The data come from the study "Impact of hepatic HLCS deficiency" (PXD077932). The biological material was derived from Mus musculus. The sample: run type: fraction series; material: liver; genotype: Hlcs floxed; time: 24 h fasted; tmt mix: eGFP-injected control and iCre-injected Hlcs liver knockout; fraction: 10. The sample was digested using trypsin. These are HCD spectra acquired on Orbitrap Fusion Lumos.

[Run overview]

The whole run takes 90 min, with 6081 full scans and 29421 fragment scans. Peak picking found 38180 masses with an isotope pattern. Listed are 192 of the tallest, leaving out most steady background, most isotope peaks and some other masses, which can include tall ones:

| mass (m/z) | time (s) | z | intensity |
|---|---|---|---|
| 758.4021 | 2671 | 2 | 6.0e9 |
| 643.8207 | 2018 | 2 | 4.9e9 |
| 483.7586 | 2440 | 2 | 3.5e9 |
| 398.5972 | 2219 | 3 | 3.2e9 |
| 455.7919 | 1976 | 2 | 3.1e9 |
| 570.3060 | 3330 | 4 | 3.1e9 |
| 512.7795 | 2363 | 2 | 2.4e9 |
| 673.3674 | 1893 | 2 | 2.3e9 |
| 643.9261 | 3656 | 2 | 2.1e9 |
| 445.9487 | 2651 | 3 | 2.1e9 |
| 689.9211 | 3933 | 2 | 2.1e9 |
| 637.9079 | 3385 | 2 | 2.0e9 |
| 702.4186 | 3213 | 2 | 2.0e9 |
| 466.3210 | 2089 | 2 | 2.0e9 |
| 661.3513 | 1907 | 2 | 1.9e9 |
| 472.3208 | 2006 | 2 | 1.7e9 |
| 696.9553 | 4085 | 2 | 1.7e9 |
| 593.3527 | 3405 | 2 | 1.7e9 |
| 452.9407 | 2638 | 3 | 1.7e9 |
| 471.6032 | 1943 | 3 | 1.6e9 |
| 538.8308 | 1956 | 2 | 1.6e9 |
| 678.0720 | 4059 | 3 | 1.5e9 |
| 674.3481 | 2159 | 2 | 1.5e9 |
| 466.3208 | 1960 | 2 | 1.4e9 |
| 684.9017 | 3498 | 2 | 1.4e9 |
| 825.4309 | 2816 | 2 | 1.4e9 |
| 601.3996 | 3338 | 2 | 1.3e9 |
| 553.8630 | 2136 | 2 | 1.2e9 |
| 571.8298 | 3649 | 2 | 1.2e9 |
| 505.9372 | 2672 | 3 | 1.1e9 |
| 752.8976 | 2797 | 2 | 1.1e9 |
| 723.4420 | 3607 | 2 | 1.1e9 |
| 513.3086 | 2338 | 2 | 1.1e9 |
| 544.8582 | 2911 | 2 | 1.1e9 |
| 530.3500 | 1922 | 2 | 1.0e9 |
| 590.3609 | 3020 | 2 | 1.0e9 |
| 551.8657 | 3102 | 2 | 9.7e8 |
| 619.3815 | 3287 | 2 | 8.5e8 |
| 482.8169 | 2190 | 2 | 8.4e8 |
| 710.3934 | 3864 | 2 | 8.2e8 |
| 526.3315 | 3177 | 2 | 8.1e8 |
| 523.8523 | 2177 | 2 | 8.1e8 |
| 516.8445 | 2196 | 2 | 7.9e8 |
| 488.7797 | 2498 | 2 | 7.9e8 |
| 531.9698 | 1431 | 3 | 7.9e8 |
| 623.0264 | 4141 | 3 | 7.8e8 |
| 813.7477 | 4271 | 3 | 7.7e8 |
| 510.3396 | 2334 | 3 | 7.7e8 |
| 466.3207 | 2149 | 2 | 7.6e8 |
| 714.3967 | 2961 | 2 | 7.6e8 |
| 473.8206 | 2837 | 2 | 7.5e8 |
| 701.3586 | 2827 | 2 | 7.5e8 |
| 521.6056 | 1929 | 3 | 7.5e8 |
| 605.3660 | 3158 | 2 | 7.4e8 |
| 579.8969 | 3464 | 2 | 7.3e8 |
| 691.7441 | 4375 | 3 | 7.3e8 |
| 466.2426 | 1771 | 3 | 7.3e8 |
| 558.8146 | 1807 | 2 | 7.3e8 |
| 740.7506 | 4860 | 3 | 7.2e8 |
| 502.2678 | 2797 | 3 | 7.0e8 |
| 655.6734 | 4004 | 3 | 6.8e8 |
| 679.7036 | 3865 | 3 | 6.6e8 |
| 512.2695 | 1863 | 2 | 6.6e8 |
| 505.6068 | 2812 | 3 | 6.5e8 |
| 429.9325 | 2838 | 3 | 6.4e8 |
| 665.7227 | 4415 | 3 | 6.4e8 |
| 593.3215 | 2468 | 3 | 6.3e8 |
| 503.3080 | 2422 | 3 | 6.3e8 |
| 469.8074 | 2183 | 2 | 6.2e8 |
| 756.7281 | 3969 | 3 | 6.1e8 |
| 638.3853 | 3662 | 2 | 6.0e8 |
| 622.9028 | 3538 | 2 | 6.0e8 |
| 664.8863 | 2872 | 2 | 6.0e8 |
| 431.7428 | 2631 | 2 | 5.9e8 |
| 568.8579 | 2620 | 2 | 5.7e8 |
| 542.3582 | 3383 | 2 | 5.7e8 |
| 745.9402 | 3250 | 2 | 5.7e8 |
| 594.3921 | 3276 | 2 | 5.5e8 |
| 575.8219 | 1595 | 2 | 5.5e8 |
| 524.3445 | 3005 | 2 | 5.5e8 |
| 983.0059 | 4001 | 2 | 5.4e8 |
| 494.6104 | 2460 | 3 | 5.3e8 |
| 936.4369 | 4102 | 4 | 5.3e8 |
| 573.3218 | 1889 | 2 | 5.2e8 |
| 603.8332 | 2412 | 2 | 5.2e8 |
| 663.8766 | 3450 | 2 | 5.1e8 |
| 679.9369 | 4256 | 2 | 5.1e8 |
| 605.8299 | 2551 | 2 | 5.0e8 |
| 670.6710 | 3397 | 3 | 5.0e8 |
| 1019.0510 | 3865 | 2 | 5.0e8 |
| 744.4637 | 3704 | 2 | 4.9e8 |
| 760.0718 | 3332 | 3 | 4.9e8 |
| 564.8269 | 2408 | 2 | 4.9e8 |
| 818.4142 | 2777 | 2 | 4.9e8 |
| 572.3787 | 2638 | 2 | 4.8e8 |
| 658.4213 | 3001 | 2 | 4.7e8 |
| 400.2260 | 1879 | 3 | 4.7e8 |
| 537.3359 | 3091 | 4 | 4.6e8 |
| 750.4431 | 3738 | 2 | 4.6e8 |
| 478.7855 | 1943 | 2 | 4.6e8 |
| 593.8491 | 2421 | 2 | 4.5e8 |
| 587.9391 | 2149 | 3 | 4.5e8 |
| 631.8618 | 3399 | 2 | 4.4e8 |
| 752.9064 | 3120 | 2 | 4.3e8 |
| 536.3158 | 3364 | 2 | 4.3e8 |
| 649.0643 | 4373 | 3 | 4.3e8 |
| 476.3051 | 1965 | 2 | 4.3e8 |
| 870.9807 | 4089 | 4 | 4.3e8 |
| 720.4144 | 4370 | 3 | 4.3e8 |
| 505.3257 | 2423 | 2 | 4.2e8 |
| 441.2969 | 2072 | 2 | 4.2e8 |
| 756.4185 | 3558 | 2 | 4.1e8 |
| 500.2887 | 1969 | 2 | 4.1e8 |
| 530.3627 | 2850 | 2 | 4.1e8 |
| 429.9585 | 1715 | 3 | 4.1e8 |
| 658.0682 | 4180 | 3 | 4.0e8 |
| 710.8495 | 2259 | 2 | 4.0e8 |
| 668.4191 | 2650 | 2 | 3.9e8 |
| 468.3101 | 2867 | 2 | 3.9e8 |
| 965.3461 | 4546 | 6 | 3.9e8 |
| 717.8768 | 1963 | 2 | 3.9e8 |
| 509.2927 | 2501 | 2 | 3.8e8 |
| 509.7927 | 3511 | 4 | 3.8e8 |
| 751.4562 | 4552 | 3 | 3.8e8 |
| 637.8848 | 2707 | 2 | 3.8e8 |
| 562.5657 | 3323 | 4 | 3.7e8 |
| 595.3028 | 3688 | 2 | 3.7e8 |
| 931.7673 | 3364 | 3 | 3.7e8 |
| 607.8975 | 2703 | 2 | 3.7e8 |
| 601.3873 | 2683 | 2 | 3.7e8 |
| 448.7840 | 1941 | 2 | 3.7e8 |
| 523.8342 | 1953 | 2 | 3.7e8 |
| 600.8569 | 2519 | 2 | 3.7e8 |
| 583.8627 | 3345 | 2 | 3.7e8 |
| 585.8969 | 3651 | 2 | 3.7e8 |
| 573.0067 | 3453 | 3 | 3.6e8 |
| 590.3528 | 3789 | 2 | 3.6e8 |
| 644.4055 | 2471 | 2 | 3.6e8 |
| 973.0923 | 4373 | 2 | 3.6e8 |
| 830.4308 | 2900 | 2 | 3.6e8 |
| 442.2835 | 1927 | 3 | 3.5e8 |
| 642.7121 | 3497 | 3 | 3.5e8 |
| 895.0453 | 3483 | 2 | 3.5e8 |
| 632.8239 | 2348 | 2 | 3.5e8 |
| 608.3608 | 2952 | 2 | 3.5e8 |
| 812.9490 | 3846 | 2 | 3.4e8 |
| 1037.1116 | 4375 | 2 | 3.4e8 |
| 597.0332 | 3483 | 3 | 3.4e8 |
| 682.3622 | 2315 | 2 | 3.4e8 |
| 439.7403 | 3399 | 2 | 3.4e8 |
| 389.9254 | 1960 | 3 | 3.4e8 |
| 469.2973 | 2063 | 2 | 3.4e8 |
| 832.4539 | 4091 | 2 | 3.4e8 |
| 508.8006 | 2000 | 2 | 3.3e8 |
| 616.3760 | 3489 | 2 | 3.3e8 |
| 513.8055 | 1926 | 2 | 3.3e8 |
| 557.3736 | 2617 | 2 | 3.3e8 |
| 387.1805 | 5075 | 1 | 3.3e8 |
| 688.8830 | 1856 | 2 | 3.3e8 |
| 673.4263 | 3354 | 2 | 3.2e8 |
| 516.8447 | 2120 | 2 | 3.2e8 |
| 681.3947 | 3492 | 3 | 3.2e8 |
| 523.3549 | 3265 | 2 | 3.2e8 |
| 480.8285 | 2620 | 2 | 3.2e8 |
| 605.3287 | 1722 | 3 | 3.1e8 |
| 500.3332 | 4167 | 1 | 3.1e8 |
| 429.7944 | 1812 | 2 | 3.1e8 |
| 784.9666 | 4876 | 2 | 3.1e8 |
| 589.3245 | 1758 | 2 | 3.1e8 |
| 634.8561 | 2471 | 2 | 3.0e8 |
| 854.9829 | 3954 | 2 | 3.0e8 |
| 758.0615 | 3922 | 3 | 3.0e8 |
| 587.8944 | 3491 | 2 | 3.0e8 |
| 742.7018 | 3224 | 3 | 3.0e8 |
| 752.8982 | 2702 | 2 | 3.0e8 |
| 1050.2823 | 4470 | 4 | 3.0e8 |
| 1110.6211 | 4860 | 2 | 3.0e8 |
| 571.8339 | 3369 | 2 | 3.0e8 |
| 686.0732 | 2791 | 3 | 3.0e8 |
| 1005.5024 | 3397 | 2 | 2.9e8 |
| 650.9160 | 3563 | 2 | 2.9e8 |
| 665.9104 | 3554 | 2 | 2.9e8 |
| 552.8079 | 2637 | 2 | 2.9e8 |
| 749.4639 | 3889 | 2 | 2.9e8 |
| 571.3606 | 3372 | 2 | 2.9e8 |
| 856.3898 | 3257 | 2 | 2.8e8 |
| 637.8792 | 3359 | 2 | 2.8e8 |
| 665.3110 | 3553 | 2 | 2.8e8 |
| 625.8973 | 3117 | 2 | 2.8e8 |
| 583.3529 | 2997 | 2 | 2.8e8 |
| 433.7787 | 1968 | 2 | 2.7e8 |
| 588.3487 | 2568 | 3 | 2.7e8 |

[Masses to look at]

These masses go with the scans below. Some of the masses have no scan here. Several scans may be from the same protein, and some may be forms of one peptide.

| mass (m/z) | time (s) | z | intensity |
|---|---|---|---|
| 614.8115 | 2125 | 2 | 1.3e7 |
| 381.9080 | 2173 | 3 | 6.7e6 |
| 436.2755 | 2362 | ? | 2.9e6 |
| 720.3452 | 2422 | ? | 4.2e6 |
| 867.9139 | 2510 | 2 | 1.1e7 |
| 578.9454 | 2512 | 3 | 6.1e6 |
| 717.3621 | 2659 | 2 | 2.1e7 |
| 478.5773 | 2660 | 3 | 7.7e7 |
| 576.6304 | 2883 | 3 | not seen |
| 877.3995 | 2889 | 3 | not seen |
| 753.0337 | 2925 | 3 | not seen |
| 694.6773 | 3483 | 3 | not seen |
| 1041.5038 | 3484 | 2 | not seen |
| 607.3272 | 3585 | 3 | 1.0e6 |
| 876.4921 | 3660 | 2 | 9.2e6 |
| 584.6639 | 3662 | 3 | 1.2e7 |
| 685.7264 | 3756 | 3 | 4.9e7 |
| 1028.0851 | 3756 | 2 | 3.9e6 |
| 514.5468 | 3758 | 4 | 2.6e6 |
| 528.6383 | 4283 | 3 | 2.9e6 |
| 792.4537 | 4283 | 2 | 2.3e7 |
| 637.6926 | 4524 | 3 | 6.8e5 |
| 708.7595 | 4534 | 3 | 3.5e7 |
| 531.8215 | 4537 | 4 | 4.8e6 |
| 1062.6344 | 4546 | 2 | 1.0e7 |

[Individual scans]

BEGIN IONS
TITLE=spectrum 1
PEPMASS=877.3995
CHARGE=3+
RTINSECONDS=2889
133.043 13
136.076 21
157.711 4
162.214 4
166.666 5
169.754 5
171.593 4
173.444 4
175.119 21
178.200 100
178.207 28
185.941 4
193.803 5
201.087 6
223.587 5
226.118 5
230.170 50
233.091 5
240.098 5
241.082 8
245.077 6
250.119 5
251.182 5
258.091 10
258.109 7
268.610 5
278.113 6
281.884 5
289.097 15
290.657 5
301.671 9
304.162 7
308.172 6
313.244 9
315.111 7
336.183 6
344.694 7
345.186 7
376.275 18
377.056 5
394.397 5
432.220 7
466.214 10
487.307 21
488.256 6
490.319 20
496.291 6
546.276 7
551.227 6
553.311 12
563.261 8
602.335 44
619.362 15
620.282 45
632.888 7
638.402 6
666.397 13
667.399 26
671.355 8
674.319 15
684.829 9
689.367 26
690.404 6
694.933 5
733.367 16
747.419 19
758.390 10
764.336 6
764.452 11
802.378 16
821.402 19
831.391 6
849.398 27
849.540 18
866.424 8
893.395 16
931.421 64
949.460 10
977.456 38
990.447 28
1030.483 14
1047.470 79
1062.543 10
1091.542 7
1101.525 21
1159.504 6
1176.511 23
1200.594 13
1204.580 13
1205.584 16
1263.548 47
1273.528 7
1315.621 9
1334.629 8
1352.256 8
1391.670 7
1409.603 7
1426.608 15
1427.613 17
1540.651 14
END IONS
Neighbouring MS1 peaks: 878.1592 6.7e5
Interpretation: K(+229.16)EDSC(+57.02)QLNYSEGPC(+57.02)LGMQER 99%
Marked peaks: 133.04 (imm(C(cam))), 136.08 (imm(Y)), 175.12 (y1), 230.17 (intact tag), 301.67 (b3²⁺), 304.16 (y2), 315.11 (int(GPC(+57.02))), 336.18 (b4-H2O²⁺), 345.19 (b4²⁺), 432.22 (y3), 487.31 (b2), 563.26 (y4), 602.34 (b3), 620.28 (y5), 671.36 (b4-H2O), 689.37 (b4), 733.37 (y6), 821.40 (a5), 831.39 (b5-H2O), 849.40 (b5), 893.40 (y7), 949.46 (a6), 977.46 (b6), 990.45 (y8), 1047.47 (y9), 1176.51 (y10), 1204.58 (b8), 1205.58 (b8 M+1), 1263.55 (y11), 1426.61 (y12), 1427.61 (y12 M+1), 1540.65 (y13)

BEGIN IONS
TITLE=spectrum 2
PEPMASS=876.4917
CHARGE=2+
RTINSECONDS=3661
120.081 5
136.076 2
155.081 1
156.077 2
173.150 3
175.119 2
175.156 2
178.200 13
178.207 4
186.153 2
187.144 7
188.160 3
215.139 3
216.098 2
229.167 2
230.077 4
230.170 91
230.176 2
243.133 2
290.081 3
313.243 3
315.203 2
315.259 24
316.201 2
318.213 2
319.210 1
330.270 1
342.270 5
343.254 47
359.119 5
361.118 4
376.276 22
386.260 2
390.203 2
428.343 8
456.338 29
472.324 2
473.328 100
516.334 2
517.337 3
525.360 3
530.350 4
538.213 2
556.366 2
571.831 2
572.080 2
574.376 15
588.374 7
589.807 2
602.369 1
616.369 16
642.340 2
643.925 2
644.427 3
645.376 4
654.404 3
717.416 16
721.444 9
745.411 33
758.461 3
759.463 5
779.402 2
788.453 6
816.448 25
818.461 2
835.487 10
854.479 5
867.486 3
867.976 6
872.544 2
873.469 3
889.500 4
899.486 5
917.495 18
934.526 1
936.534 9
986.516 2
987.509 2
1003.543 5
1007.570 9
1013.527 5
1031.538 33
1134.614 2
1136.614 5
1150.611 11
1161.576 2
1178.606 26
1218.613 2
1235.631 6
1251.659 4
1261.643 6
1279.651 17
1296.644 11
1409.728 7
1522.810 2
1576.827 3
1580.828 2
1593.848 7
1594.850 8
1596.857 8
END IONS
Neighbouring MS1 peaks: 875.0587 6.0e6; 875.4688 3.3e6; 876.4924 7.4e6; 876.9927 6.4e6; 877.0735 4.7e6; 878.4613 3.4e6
Interpretation: (+229.16)-LIC(+57.02)EATNFTPK(+229.16) 99%
Marked peaks: 120.08 (imm(F)), 216.10 (int(TN)), 230.17 (intact tag), 290.08 (int(C(+57.02)E)), 315.26 (a1), 343.25 (b1), 361.12 (int(C(+57.02)EA)), 376.28 (y1), 428.34 (a2), 456.34 (b2), 473.33 (y2), 556.37 (y3-H2O), 574.38 (y3), 588.37 (a3), 616.37 (b3), 717.42 (a4), 721.44 (y4), 745.41 (b4), 788.45 (a5), 816.45 (b5), 818.46 (y5-NH3), 835.49 (y5), 867.49 (precursor-H2O²⁺), 867.98 (precursor-NH3²⁺), 889.50 (a6), 899.49 (b6-H2O), 917.50 (b6), 936.53 (y6), 1003.54 (a7), 1007.57 (y7), 1013.53 (b7-H2O), 1031.54 (b7), 1136.61 (y8), 1150.61 (a8), 1161.58 (b8-NH3), 1178.61 (b8), 1251.66 (a9), 1261.64 (b9-H2O), 1279.65 (b9), 1296.64 (y9), 1409.73 (y10)

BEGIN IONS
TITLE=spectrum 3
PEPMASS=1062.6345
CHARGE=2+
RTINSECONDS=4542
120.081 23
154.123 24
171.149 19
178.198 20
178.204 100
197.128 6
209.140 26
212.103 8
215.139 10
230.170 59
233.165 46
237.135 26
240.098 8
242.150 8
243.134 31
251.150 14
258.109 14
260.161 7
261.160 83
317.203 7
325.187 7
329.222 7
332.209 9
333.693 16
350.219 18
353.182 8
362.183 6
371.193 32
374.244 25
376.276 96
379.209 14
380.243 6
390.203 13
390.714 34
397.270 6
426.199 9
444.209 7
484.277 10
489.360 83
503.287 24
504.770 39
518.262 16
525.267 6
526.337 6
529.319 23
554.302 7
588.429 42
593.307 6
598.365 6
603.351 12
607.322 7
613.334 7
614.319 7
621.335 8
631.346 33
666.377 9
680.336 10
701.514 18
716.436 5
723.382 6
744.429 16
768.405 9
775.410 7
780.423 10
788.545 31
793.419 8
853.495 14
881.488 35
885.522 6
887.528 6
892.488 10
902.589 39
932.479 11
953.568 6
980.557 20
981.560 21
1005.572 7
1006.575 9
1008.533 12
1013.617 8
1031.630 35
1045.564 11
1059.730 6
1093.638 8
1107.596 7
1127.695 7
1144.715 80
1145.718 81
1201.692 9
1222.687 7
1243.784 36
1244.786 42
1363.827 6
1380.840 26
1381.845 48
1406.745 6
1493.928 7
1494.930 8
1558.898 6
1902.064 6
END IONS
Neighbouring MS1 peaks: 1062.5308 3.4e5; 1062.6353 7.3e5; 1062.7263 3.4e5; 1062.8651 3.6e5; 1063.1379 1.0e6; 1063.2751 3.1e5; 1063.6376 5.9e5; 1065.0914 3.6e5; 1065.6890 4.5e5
Interpretation: LFLEQIHVLENSLVLK(+229.16) 99%
Marked peaks: 120.08 (imm(F)), 209.14 (int(HV-CO)), 215.14 (int(LE-CO)), 230.17 (intact tag), 233.17 (a2), 237.14 (int(HV)), 240.10 (int(EQ-H2O)), 242.15 (int(QI)), 243.13 (int(LE)), 251.15 (int(IH)), 258.11 (int(EQ)), 261.16 (b2), 350.22 (int(IHV)), 353.18 (int(LEQ-H2O)), 371.19 (int(LEQ)), 374.24 (b3), 376.28 (y1), 379.21 (int(QIH)), 390.20 (int(FLE)), 444.21 (int(LENS)), 484.28 (int(LEQI)), 489.36 (y2), 503.29 (b4), 518.26 (int(FLEQ)), 588.43 (y3), 603.35 (a5), 613.33 (b5-H2O), 614.32 (b5-NH3), 631.35 (b5), 701.51 (y4), 716.44 (a6), 744.43 (b6), 788.55 (y5), 853.50 (a7), 881.49 (b7), 902.59 (y6), 980.56 (b8), 981.56 (b8 M+1), 1013.62 (y7-H2O), 1031.63 (y7), 1093.64 (b9), 1127.70 (y8-NH3), 1144.72 (y8), 1145.72 (y8 M+1), 1222.69 (b10), 1243.78 (y9), 1244.79 (y9 M+1), 1363.83 (y10-NH3), 1380.84 (y10), 1406.75 (b12-NH3), 1493.93 (y11), 1494.93 (y11 M+1)

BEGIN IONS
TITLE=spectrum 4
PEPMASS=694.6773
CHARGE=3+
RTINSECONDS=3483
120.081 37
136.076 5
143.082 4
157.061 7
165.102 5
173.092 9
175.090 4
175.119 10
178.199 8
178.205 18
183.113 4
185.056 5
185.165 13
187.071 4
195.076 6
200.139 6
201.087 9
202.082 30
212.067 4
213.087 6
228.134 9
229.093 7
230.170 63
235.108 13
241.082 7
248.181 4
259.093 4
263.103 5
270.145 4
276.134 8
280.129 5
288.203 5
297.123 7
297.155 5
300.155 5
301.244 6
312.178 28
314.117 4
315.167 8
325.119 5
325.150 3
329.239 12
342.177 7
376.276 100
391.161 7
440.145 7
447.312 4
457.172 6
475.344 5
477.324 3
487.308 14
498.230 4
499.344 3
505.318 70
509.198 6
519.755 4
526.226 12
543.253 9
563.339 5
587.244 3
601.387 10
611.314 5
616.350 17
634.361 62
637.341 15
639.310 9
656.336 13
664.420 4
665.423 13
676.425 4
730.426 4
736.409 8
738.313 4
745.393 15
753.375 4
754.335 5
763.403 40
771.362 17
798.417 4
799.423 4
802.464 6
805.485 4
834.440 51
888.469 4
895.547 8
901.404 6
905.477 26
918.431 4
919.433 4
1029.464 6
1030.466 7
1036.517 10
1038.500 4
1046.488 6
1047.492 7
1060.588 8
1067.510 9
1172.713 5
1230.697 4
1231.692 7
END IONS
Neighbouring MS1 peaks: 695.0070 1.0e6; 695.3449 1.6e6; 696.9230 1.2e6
Interpretation: SNLNNIDFQMAAEEEK(+229.16) 90%
Marked peaks: 120.08 (imm(F)), 143.08 (int(AA)), 173.09 (int(AE-CO)), 185.06 (b2-NH3), 200.14 (int(NL-CO)), 201.09 (int(AE)), 202.08 (b2), 228.13 (int(NL)), 229.09 (int(NN)), 230.17 (intact tag), 235.11 (int(DF-CO)), 241.08 (int(EE-H2O)), 259.09 (int(EE)), 263.10 (int(DF)), 276.13 (int(FQ)), 297.16 (b3-H2O), 315.17 (b3), 342.18 (int(NLN)), 376.28 (y1), 391.16 (int(DFQ)), 487.31 (y2-H2O), 505.32 (y2), 526.23 (b5-NH3), 543.25 (b5), 616.35 (y3-H2O), 634.36 (y3), 639.31 (b6-NH3), 656.34 (b6), 745.39 (y4-H2O), 754.34 (b7-NH3), 763.40 (y4), 771.36 (b7), 834.44 (y5), 901.40 (b8-NH3), 905.48 (y6), 918.43 (b8), 919.43 (b8 M+1), 1029.46 (b9-NH3), 1030.47 (b9-NH3 M+1), 1036.52 (y7), 1046.49 (b9), 1047.49 (b9 M+1)

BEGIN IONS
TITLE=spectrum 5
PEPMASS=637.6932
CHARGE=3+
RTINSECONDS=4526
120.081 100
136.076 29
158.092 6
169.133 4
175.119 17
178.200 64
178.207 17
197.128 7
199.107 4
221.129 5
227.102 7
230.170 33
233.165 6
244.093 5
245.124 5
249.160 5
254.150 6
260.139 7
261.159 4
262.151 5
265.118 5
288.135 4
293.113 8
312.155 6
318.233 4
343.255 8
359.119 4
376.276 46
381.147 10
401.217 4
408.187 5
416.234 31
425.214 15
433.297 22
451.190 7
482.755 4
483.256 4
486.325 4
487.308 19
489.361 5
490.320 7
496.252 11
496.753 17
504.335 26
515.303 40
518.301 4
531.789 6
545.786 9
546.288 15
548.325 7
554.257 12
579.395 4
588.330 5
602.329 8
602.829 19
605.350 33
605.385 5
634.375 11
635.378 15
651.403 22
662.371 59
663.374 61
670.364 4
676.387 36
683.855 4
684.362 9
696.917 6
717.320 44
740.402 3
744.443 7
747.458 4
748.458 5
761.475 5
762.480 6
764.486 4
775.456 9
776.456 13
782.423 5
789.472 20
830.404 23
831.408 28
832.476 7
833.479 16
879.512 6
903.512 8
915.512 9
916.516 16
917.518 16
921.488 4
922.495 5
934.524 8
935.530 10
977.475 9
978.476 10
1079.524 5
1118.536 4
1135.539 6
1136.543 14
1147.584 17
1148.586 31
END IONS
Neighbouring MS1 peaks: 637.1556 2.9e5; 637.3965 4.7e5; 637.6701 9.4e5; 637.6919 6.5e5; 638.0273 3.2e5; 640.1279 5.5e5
Interpretation: (+229.16)-LFDALNEDLFQK(+229.16) 99%
Marked peaks: 120.08 (imm(F)), 230.17 (intact tag), 343.26 (b1), 359.12 (int(NED)), 376.28 (y1), 486.33 (y2-H2O), 487.31 (y2-NH3), 490.32 (b2), 504.34 (y2), 605.35 (b3), 634.38 (y3-NH3), 651.40 (y3), 676.39 (b4), 747.46 (y4-NH3), 761.48 (a5), 764.49 (y4), 789.47 (b5), 879.51 (y5), 903.51 (b6), 1147.58 (b8)

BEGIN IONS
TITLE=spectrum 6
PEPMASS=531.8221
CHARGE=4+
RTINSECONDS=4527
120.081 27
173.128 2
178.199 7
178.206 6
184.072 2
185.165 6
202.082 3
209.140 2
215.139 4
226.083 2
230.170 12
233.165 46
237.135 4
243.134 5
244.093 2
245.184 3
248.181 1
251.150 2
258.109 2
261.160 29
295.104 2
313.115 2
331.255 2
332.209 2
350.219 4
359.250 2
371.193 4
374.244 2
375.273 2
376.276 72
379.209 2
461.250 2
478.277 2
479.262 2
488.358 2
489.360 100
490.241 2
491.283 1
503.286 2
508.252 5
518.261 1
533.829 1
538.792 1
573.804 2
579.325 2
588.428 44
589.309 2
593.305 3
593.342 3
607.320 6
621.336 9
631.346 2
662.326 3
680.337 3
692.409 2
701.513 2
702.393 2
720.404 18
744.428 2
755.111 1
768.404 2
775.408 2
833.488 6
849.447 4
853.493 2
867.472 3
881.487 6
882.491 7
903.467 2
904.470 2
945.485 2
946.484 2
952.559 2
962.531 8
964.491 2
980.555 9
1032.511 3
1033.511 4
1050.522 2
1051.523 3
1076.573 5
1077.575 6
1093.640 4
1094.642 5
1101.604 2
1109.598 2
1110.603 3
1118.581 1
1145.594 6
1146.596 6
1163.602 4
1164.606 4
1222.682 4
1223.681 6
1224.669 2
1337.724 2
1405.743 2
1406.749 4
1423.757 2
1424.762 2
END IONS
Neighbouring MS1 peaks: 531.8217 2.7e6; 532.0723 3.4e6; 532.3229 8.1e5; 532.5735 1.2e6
Same neutral mass as scan 3, in a different charge state and at about the same time. Recurring here: scan 3's b7, b8, b9, b10, y1, y2, y3 and y4.
Interpretation: LFLEQIHVLENSLVLK(+229.16) 99%
Marked peaks: 120.08 (imm(F)), 184.07 (int(NS-H2O)), 202.08 (int(NS)), 209.14 (int(HV-CO)), 215.14 (int(LE-CO)), 226.08 (int(EN-H2O)), 230.17 (intact tag), 233.17 (a2), 237.14 (int(HV)), 243.13 (int(LE)), 244.09 (int(EN)), 245.18 (y2²⁺), 251.15 (int(IH)), 258.11 (int(EQ)), 261.16 (b2), 350.22 (int(IHV)), 359.25 (y1-NH3), 371.19 (int(LEQ)), 374.24 (b3), 376.28 (y1), 379.21 (int(QIH)), 478.28 (int(QIHV)), 479.26 (int(HVLE)), 489.36 (y2), 503.29 (b4), 508.25 (int(EQIH)), 518.26 (int(FLEQ)), 588.43 (y3), 631.35 (b5), 701.51 (y4), 744.43 (b6), 853.49 (a7), 881.49 (b7), 882.49 (b7 M+1), 952.56 (a8), 980.56 (b8), 1093.64 (b9), 1094.64 (b9 M+1), 1222.68 (b10), 1405.74 (b12-H2O), 1406.75 (b12-H2O M+1), 1423.76 (b12), 1424.76 (b12 M+1)

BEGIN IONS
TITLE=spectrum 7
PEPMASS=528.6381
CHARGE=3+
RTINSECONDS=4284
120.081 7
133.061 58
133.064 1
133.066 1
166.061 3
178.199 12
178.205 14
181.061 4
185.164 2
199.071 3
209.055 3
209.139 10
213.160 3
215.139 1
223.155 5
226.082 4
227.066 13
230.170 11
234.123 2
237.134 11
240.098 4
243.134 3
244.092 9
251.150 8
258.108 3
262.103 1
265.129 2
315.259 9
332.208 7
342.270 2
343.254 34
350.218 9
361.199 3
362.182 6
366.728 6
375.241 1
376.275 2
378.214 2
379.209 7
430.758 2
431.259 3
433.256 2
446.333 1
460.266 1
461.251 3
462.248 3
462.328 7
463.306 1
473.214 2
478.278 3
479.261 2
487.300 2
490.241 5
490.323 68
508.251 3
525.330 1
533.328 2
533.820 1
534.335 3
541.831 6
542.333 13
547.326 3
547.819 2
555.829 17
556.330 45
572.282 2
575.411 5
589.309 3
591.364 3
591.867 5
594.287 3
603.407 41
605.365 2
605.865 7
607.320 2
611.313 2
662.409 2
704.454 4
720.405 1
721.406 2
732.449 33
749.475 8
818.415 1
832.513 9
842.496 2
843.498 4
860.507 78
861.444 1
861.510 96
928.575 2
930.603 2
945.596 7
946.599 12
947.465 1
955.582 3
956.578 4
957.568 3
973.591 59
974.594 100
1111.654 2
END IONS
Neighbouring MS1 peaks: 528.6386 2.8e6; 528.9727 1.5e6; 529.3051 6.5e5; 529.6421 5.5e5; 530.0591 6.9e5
Interpretation: (+229.16)-LFLEQIHVLEN 99%
Marked peaks: 120.08 (imm(F)), 133.06 (y1), 185.16 (int(VL-CO)), 209.14 (int(HV-CO)), 213.16 (int(VL)), 215.14 (int(LE-CO)), 223.16 (int(IH-CO)), 230.17 (intact tag), 237.13 (int(HV)), 240.10 (int(EQ-H2O)), 243.13 (int(LE)), 244.09 (y2-H2O), 251.15 (int(IH)), 258.11 (int(EQ)), 262.10 (y2), 315.26 (a1), 343.25 (b1), 350.22 (int(IHV)), 379.21 (int(QIH)), 462.33 (a2), 463.31 (int(IHVL)), 478.28 (int(QIHV)), 479.26 (int(HVLE)), 490.32 (b2), 508.25 (int(EQIH)), 555.83 (b7²⁺), 575.41 (a3), 594.29 (y5-NH3), 603.41 (b3), 605.37 (b8²⁺), 611.31 (y5), 704.45 (a4), 732.45 (b4), 832.51 (a5), 842.50 (b5-H2O), 860.51 (b5), 945.60 (a6), 955.58 (b6-H2O), 973.59 (b6)

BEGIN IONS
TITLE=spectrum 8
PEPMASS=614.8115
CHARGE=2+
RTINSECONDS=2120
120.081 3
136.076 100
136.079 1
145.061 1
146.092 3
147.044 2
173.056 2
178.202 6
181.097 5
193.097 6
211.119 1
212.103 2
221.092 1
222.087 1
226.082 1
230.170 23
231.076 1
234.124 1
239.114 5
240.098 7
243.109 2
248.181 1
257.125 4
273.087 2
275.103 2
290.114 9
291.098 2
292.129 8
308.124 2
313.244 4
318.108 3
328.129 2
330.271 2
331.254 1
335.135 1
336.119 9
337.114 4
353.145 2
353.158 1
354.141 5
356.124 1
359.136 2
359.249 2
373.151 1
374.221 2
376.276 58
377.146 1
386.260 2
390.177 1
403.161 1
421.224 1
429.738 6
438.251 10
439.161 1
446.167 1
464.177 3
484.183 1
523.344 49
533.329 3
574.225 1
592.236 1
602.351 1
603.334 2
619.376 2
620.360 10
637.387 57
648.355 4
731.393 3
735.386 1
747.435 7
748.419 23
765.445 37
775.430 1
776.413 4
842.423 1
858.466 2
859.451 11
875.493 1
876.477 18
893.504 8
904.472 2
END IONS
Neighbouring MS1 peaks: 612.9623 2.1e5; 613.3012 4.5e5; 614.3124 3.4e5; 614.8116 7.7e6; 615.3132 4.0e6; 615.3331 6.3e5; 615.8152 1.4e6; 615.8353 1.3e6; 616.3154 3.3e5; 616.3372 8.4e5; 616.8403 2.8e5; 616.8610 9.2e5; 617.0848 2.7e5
Interpretation: DGYQQNFK(+229.16) 99%
Marked peaks: 120.08 (imm(F)), 136.08 (imm(Y)), 145.06 (a2), 173.06 (b2), 193.10 (int(GY-CO)), 221.09 (int(GY)), 230.17 (intact tag), 243.11 (int(QN)), 257.13 (int(QQ)), 292.13 (int(YQ)), 308.12 (a3), 318.11 (b3-H2O), 336.12 (b3), 359.25 (y1-NH3), 376.28 (y1), 390.18 (int(QNF)), 446.17 (b4-H2O), 464.18 (b4), 523.34 (y2), 574.23 (b5-H2O), 592.24 (b5), 619.38 (y3-H2O), 620.36 (y3-NH3), 637.39 (y3), 747.44 (y4-H2O), 748.42 (y4-NH3), 765.45 (y4), 876.48 (y5-NH3), 893.50 (y5)

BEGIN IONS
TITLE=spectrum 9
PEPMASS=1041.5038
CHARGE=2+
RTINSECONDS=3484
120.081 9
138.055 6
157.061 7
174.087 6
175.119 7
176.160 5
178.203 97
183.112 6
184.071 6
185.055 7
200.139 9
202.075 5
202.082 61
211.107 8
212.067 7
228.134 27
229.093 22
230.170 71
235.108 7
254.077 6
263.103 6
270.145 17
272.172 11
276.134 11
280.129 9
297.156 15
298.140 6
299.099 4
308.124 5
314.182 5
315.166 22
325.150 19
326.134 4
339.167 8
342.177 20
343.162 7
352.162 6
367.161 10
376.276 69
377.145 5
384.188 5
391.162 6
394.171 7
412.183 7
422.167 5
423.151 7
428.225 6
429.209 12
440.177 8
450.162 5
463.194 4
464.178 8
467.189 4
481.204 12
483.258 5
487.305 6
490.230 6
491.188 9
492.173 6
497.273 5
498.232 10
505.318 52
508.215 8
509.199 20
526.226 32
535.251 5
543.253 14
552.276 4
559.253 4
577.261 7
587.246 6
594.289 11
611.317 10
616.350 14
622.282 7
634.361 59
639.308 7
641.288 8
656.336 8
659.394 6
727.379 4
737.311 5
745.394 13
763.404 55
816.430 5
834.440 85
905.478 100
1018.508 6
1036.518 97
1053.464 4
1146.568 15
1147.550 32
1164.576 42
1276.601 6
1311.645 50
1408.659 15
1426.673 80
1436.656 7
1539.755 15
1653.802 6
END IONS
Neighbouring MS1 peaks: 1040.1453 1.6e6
The same neutral mass as scan 4, in a different charge state and at about the same time. Recurring here: that scan's b6, y1, y2, y3, y4, y5, y6 and y7.
Interpretation: SNLNNIDFQMAAEEEK(+229.16) 99%
Marked peaks: 120.08 (imm(F)), 174.09 (a2), 184.07 (b2-H2O), 185.06 (b2-NH3), 200.14 (int(NL-CO)), 202.08 (b2), 228.13 (int(NL)), 229.09 (int(NN)), 230.17 (intact tag), 235.11 (int(DF-CO)), 263.10 (int(DF)), 276.13 (int(FQ)), 297.16 (b3-H2O), 298.14 (b3-NH3), 315.17 (b3), 342.18 (int(NLN)), 343.16 (int(NID)), 376.28 (y1), 391.16 (int(DFQ)), 412.18 (b4-NH3), 429.21 (b4), 487.31 (y2-H2O), 490.23 (int(NIDF)), 505.32 (y2), 526.23 (b5-NH3), 543.25 (b5), 616.35 (y3-H2O), 634.36 (y3), 639.31 (b6-NH3), 656.34 (b6), 745.39 (y4-H2O), 763.40 (y4), 816.43 (y5-H2O), 834.44 (y5), 905.48 (y6), 1018.51 (y7-H2O), 1036.52 (y7), 1146.57 (y8-H2O), 1147.55 (y8-NH3), 1164.58 (y8), 1311.65 (y9), 1408.66 (y10-H2O), 1426.67 (y10), 1539.76 (y11), 1653.80 (y12)

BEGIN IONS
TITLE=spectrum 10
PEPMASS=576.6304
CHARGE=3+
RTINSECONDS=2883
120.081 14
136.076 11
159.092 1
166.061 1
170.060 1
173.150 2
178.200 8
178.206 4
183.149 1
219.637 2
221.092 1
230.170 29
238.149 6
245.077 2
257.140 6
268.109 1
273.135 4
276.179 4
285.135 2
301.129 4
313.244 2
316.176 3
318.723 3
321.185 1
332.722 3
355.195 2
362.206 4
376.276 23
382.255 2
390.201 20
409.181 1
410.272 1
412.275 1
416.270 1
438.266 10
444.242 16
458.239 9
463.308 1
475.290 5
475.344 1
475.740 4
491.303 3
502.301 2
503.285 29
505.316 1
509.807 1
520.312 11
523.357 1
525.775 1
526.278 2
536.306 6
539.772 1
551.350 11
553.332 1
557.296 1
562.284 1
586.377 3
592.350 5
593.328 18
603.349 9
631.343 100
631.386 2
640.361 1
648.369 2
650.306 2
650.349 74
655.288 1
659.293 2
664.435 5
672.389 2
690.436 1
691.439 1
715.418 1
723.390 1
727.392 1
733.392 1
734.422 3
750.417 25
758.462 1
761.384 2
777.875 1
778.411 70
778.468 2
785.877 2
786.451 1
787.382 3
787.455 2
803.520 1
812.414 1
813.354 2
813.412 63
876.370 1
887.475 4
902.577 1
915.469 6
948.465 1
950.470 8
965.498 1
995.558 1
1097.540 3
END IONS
Interpretation: (+229.16)-C(+57.02)IQFHYGGC(+57.02)K(+229.16) 99%
Marked peaks: 120.08 (imm(F)), 136.08 (imm(Y)), 221.09 (int(YG)), 230.17 (intact tag), 257.14 (int(FH-CO)), 273.14 (int(HY-CO)), 285.14 (int(FH)), 301.13 (int(HY)), 362.21 (a1), 376.28 (y1), 390.20 (b1), 458.24 (b5²⁺), 475.29 (a2), 475.74 (y6²⁺), 503.29 (b2), 526.28 (int(IQFH)), 536.31 (y2), 539.77 (b6²⁺), 593.33 (y3), 603.35 (a3), 631.34 (b3), 650.35 (y4), 750.42 (a4), 761.38 (b4-NH3), 778.41 (b4), 813.41 (y5), 887.48 (a5), 915.47 (b5), 950.47 (y6), 1097.54 (y7)

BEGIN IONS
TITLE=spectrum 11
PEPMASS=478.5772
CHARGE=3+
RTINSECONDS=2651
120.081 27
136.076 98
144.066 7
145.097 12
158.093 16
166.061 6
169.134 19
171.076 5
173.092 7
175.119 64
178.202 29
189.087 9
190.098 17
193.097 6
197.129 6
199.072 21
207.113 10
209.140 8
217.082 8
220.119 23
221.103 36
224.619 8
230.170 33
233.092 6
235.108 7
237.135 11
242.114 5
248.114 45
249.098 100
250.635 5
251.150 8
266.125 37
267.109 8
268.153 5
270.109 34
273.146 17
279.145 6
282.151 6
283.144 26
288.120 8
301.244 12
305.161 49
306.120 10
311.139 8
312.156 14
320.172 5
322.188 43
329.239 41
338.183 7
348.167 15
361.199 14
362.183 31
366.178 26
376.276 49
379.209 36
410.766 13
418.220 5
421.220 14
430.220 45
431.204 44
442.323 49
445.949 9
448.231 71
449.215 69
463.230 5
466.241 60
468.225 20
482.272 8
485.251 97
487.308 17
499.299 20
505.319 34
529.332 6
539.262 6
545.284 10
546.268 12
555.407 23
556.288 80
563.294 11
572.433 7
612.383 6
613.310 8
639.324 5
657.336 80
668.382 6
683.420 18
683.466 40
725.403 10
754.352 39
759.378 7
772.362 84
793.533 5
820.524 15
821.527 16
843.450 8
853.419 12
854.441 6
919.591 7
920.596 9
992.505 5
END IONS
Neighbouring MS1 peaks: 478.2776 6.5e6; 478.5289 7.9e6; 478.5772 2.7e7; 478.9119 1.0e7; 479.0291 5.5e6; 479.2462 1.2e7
Interpretation: QHLSPVDTAYFR 99%
Marked peaks: 120.08 (imm(F)), 136.08 (imm(Y)), 145.10 (int(TA-CO)), 158.09 (y1-NH3), 169.13 (int(PV-CO)), 173.09 (int(TA)), 175.12 (y1), 189.09 (int(DT-CO)), 197.13 (int(PV)), 199.07 (int(DT-H2O)), 207.11 (int(AY-CO)), 217.08 (int(DT)), 224.62 (b4-H2O²⁺), 235.11 (int(AY)), 248.11 (b2-H2O), 249.10 (b2-NH3), 251.15 (int(HL)), 266.13 (b2), 270.11 (int(DTA-H2O)), 273.15 (b5-H2O²⁺), 282.15 (b5²⁺), 283.14 (int(YF-CO)), 288.12 (int(DTA)), 305.16 (y2-NH3), 311.14 (int(YF)), 312.16 (int(PVD)), 320.17 (int(HLS-H2O)), 322.19 (y2), 338.18 (int(HLS)), 361.20 (b3-H2O), 362.18 (b3-NH3), 379.21 (b3), 448.23 (b4-H2O), 449.22 (b4-NH3), 466.24 (b4), 468.23 (y3-NH3), 485.25 (y3), 539.26 (y4-NH3), 545.28 (b5-H2O), 546.27 (b5-NH3), 556.29 (y4), 563.29 (b5), 639.32 (y5-H2O), 657.34 (y5), 754.35 (y6-H2O), 759.38 (b7-H2O), 772.36 (y6), 853.42 (y7-H2O)

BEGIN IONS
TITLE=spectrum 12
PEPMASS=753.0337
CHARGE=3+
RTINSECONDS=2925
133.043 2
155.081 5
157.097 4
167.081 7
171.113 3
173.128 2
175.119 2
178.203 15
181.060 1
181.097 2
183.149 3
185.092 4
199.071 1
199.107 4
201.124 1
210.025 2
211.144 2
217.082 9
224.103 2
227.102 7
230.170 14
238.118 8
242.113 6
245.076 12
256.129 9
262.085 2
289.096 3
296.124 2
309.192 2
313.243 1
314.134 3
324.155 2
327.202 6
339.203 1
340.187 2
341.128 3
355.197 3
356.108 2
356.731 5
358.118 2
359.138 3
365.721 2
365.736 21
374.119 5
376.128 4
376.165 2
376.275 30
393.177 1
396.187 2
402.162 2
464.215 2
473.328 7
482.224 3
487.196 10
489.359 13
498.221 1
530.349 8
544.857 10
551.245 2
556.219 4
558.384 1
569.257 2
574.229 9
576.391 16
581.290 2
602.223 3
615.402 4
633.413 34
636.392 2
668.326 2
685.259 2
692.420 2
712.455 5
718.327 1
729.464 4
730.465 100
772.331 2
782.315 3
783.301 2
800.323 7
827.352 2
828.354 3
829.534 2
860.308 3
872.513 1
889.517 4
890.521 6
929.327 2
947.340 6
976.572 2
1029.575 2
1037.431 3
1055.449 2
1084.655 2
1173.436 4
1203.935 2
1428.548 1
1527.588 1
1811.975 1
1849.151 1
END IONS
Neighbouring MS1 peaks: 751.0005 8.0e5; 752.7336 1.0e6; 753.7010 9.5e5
Interpretation: DEEPTC(+57.02)QSPEPSAVPGSLK(+229.16) 99%
Marked peaks: 133.04 (imm(C(cam))), 155.08 (int(PG)), 157.10 (int(SP-CO)), 167.08 (int(SP-H2O)), 171.11 (int(AV)), 173.13 (int(SL-CO)), 181.10 (int(PT-H2O)), 185.09 (int(SP)), 199.11 (int(PT)), 201.12 (int(SL)), 217.08 (a2), 224.10 (int(PGS-H2O)), 227.10 (int(EP)), 230.17 (intact tag), 238.12 (int(PSA-H2O)), 242.11 (int(PGS)), 245.08 (b2), 256.13 (int(PSA)), 262.09 (int(TC(+57.02))), 289.10 (int(C(+57.02)Q)), 296.12 (int(SPE-H2O)), 314.13 (int(SPE)), 324.16 (int(PEP)), 341.13 (int(PTC(+57.02)-H2O)), 355.20 (int(PSAV)), 356.11 (b3-H2O), 356.73 (y5-H2O²⁺), 358.12 (int(C(+57.02)QS-H2O)), 359.14 (int(PTC(+57.02))), 365.74 (y5²⁺), 374.12 (b3), 376.13 (int(C(+57.02)QS)), 376.28 (y1), 482.22 (int(PEPSA)), 487.20 (int(PTC(+57.02)Q)), 489.36 (y2), 558.38 (y3-H2O), 574.23 (int(PTC(+57.02)QS)), 576.39 (y3), 581.29 (int(PEPSAV)), 615.40 (y4-H2O), 633.41 (y4), 712.46 (y5-H2O), 730.47 (y5), 829.53 (y6), 860.31 (b7), 929.33 (b8-H2O), 947.34 (b8), 1084.66 (y9), 1173.44 (b10), 1428.55 (b13)

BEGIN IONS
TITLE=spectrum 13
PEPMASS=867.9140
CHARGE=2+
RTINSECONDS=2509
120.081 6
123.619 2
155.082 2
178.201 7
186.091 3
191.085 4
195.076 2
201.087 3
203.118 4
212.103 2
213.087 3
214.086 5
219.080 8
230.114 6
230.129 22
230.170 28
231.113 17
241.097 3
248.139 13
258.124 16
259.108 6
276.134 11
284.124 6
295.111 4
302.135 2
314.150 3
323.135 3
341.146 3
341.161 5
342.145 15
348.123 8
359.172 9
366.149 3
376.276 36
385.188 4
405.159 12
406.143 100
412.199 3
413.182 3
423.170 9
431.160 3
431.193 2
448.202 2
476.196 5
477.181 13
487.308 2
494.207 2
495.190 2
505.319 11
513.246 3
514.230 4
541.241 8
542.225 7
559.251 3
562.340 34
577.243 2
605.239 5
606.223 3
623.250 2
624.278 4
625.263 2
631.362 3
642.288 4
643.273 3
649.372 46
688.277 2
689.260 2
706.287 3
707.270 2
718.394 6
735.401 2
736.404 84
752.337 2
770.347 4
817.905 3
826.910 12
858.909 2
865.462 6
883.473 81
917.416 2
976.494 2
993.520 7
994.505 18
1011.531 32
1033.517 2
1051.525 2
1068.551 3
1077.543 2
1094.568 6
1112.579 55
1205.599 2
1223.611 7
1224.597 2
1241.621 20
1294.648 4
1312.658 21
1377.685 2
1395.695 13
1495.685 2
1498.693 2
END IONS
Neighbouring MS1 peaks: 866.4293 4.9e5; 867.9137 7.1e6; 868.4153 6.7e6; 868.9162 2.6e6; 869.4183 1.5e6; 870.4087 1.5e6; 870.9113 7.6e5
Interpretation: QFM(+15.99)AETQFSSGEK(+229.16) 99%
Marked peaks: 120.08 (imm(F)), 191.09 (int(M(+15.99)A-CO)), 201.09 (int(AE)), 212.10 (int(TQ-H2O)), 219.08 (int(M(+15.99)A)), 230.11 (int(TQ)), 230.17 (intact tag), 248.14 (a2), 258.12 (b2-H2O), 259.11 (b2-NH3), 276.13 (b2), 284.12 (int(AET-H2O)), 295.11 (int(FM(+15.99))), 302.14 (int(AET)), 348.12 (int(M(+15.99)AE)), 359.17 (b3-CH4SO), 366.15 (int(FM(+15.99)A)), 376.28 (y1), 405.16 (b3-H2O), 406.14 (b3-NH3), 423.17 (b3), 476.20 (b4-H2O), 477.18 (b4-NH3), 487.31 (y2-H2O), 494.21 (b4), 495.19 (int(FM(+15.99)AE)), 505.32 (y2), 559.25 (b5-CH4SO), 562.34 (y3), 605.24 (b5-H2O), 606.22 (b5-NH3), 623.25 (b5), 631.36 (y4-H2O), 649.37 (y4), 706.29 (b6-H2O), 707.27 (b6-NH3), 718.39 (y5-H2O), 736.40 (y5), 858.91 (precursor-H2O²⁺), 865.46 (y6-H2O), 883.47 (y6), 993.52 (y7-H2O), 994.51 (y7-NH3), 1011.53 (y7), 1094.57 (y8-H2O), 1112.58 (y8), 1223.61 (y9-H2O), 1224.60 (y9-NH3), 1241.62 (y9), 1294.65 (y10-H2O), 1312.66 (y10), 1395.70 (y11-CH4SO)

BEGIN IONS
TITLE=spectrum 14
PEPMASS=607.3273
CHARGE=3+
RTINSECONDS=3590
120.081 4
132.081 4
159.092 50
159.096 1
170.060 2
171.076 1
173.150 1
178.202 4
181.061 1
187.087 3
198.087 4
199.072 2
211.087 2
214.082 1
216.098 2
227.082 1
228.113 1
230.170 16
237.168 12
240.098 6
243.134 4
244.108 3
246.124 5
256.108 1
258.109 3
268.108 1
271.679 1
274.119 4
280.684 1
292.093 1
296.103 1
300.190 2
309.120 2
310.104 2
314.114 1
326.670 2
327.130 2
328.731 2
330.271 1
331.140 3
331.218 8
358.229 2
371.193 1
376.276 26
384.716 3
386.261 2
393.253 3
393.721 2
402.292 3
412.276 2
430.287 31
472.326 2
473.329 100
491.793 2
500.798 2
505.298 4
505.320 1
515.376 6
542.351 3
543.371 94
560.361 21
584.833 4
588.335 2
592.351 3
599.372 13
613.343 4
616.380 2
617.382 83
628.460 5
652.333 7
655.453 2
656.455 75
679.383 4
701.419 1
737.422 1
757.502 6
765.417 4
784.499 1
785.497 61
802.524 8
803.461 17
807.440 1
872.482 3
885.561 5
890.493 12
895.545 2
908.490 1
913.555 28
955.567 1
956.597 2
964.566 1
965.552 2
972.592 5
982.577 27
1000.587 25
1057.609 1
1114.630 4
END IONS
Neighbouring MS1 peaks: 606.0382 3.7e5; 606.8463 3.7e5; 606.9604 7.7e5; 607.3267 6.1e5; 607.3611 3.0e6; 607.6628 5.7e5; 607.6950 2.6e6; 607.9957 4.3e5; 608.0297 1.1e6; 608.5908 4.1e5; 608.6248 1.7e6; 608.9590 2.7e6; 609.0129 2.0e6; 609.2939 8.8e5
Interpretation: (+229.16)-QFM(+15.99)IFTQSSEK(+229.16) 90%
Marked peaks: 120.08 (imm(F)), 230.17 (intact tag), 358.23 (b1), 376.28 (y1), 505.30 (b2), 505.32 (y2), 588.34 (b3-CH4SO), 592.35 (y3), 652.33 (b3), 679.38 (y4), 701.42 (b4-CH4SO), 737.42 (a4), 765.42 (b4), 807.44 (y5), 908.49 (y6)

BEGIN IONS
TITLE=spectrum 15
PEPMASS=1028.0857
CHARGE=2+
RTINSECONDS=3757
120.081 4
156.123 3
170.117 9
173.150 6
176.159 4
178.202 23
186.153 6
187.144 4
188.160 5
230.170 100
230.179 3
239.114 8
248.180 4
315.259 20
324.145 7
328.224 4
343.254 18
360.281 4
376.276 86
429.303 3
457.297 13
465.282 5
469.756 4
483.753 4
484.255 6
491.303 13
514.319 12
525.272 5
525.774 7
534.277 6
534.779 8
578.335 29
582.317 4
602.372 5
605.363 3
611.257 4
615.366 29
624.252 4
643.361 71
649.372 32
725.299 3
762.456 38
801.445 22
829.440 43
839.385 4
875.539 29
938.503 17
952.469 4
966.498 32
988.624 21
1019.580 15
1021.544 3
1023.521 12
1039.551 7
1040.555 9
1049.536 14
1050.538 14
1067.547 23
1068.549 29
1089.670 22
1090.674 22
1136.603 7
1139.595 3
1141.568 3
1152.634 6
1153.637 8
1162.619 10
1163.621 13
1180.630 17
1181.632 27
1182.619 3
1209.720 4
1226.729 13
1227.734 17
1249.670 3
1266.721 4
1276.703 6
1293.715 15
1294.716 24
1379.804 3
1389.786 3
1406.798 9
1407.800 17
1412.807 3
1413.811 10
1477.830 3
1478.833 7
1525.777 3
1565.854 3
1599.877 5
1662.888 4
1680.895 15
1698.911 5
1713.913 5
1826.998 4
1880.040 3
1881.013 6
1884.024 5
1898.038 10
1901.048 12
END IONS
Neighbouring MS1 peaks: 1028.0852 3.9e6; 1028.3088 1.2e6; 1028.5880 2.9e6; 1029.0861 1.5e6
Interpretation: (+229.16)-INGEWHTIILASDK(+229.16) 99%
Marked peaks: 230.17 (intact tag), 239.11 (int(HT)), 315.26 (a1), 324.15 (int(WH)), 328.22 (int(TII)), 343.25 (b1), 376.28 (y1), 429.30 (a2), 457.30 (b2), 465.28 (int(HTII)), 491.30 (y2), 514.32 (b3), 525.27 (b7-H2O²⁺), 534.28 (b7²⁺), 534.78 (b7²⁺ M+1), 578.34 (y3), 615.37 (a4), 643.36 (b4), 649.37 (y4), 762.46 (y5), 801.45 (a5), 829.44 (b5), 875.54 (y6), 938.50 (a6), 966.50 (b6), 988.62 (y7), 1019.58 (precursor-NH3²⁺), 1039.55 (a7), 1049.54 (b7-H2O), 1050.54 (b7-H2O M+1), 1067.55 (b7), 1068.55 (b7 M+1), 1089.67 (y8), 1090.67 (y8 M+1), 1152.63 (a8), 1153.64 (a8 M+1), 1162.62 (b8-H2O), 1163.62 (b8-H2O M+1), 1180.63 (b8), 1226.73 (y9), 1227.73 (y9 M+1), 1293.72 (b9), 1406.80 (b10), 1412.81 (y10), 1477.83 (b11)

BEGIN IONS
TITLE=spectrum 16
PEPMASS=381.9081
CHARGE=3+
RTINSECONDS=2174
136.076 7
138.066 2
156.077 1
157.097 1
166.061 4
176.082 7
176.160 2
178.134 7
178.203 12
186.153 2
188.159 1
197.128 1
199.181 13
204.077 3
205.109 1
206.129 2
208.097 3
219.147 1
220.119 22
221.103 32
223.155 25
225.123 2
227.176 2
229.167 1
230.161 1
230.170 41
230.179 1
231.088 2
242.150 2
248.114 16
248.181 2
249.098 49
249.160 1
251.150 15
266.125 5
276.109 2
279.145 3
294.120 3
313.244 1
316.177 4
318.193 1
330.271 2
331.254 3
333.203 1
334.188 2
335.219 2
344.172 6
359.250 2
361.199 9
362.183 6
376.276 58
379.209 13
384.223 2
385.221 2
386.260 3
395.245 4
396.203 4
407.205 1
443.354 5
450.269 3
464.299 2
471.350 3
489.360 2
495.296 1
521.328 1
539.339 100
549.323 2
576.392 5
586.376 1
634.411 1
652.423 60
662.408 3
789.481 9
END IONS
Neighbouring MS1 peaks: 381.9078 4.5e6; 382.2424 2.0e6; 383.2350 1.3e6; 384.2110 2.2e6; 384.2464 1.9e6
Interpretation: LLQHLYK(+229.16) 98%
Marked peaks: 136.08 (imm(Y)), 199.18 (a2), 223.16 (int(HL-CO)), 227.18 (b2), 230.17 (intact tag), 242.15 (int(LQ)), 251.15 (int(HL)), 266.13 (int(QH)), 359.25 (y1-NH3), 376.28 (y1), 379.21 (int(LQH)), 395.25 (y4²⁺), 521.33 (y2-H2O), 539.34 (y2), 634.41 (y3-H2O), 652.42 (y3), 789.48 (y4)

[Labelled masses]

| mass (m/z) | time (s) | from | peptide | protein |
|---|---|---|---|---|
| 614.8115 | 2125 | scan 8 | DGYQQNFK(+229.16) | Caprin1 |
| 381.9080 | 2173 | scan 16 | LLQHLYK(+229.16) | Hspa13 |
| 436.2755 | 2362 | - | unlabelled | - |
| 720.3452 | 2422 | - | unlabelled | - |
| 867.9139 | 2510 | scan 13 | QFM(+15.99)AETQFSSGEK(+229.16) | Caprin1 |
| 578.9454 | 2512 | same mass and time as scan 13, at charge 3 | QFM(+15.99)AETQFSSGEK(+229.16) | Caprin1 |
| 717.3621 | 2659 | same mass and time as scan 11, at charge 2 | QHLSPVDTAYFR | Agxt2 |
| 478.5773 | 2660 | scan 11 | QHLSPVDTAYFR | Agxt2 |
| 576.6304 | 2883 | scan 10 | (+229.16)-C(+57.02)IQFHYGGC(+57.02)K(+229.16) | Ambp |
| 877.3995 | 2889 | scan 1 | K(+229.16)EDSC(+57.02)QLNYSEGPC(+57.02)LGMQER | Ambp |
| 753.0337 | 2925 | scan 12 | DEEPTC(+57.02)QSPEPSAVPGSLK(+229.16) | Niban1 |
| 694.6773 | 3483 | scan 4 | SNLNNIDFQMAAEEEK(+229.16) | Adsl |
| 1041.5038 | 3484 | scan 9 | SNLNNIDFQMAAEEEK(+229.16) | Adsl |
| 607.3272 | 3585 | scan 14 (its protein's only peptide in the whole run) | (+229.16)-QFM(+15.99)IFTQSSEK(+229.16) | Dcun1d1 (rests on one peptide) |
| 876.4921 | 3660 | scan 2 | (+229.16)-LIC(+57.02)EATNFTPK(+229.16) | Ighm |
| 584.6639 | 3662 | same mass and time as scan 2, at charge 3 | (+229.16)-LIC(+57.02)EATNFTPK(+229.16) | Ighm |
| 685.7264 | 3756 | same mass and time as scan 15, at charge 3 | (+229.16)-INGEWHTIILASDK(+229.16) | Mup1 (or a close relative) |
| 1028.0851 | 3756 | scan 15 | (+229.16)-INGEWHTIILASDK(+229.16) | Mup1 (or a close relative) |
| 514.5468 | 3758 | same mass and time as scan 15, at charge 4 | (+229.16)-INGEWHTIILASDK(+229.16) | Mup1 (or a close relative) |
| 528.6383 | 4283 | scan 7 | (+229.16)-LFLEQIHVLEN | Mup1 (or a close relative) |
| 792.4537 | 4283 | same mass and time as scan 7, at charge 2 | (+229.16)-LFLEQIHVLEN | Mup1 (or a close relative) |
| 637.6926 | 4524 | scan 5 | (+229.16)-LFDALNEDLFQK(+229.16) | Hspa13 |
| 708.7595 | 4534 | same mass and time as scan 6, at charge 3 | LFLEQIHVLENSLVLK(+229.16) | Mup1 (or a close relative) |
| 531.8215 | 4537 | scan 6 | LFLEQIHVLENSLVLK(+229.16) | Mup1 (or a close relative) |
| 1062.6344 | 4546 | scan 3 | LFLEQIHVLENSLVLK(+229.16) | Mup1 (or a close relative) |

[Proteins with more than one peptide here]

- Scans 1 and 10: 2 peptides of Protein AMBP (Ambp, Q07456). These scans cover residues 226-245 and 311-320 of its 349 residues.
- Scans 3, 6, 7 and 15: 3 peptides of Major urinary protein 1 (Mup1, P11588). These scans cover residues 33-46 and 58-73 of its 180 residues. Each could also come from a close relative.
- Scans 5 and 16: 2 peptides of Heat shock 70 kDa protein 13 (Hspa13, Q8BM72). These scans cover residues 263-269 and 369-380 of its 471 residues.
- Scans 8 and 13: 2 peptides of Caprin-1 (Caprin1, Q60865). These scans cover residues 296-308 and 666-673 of its 707 residues.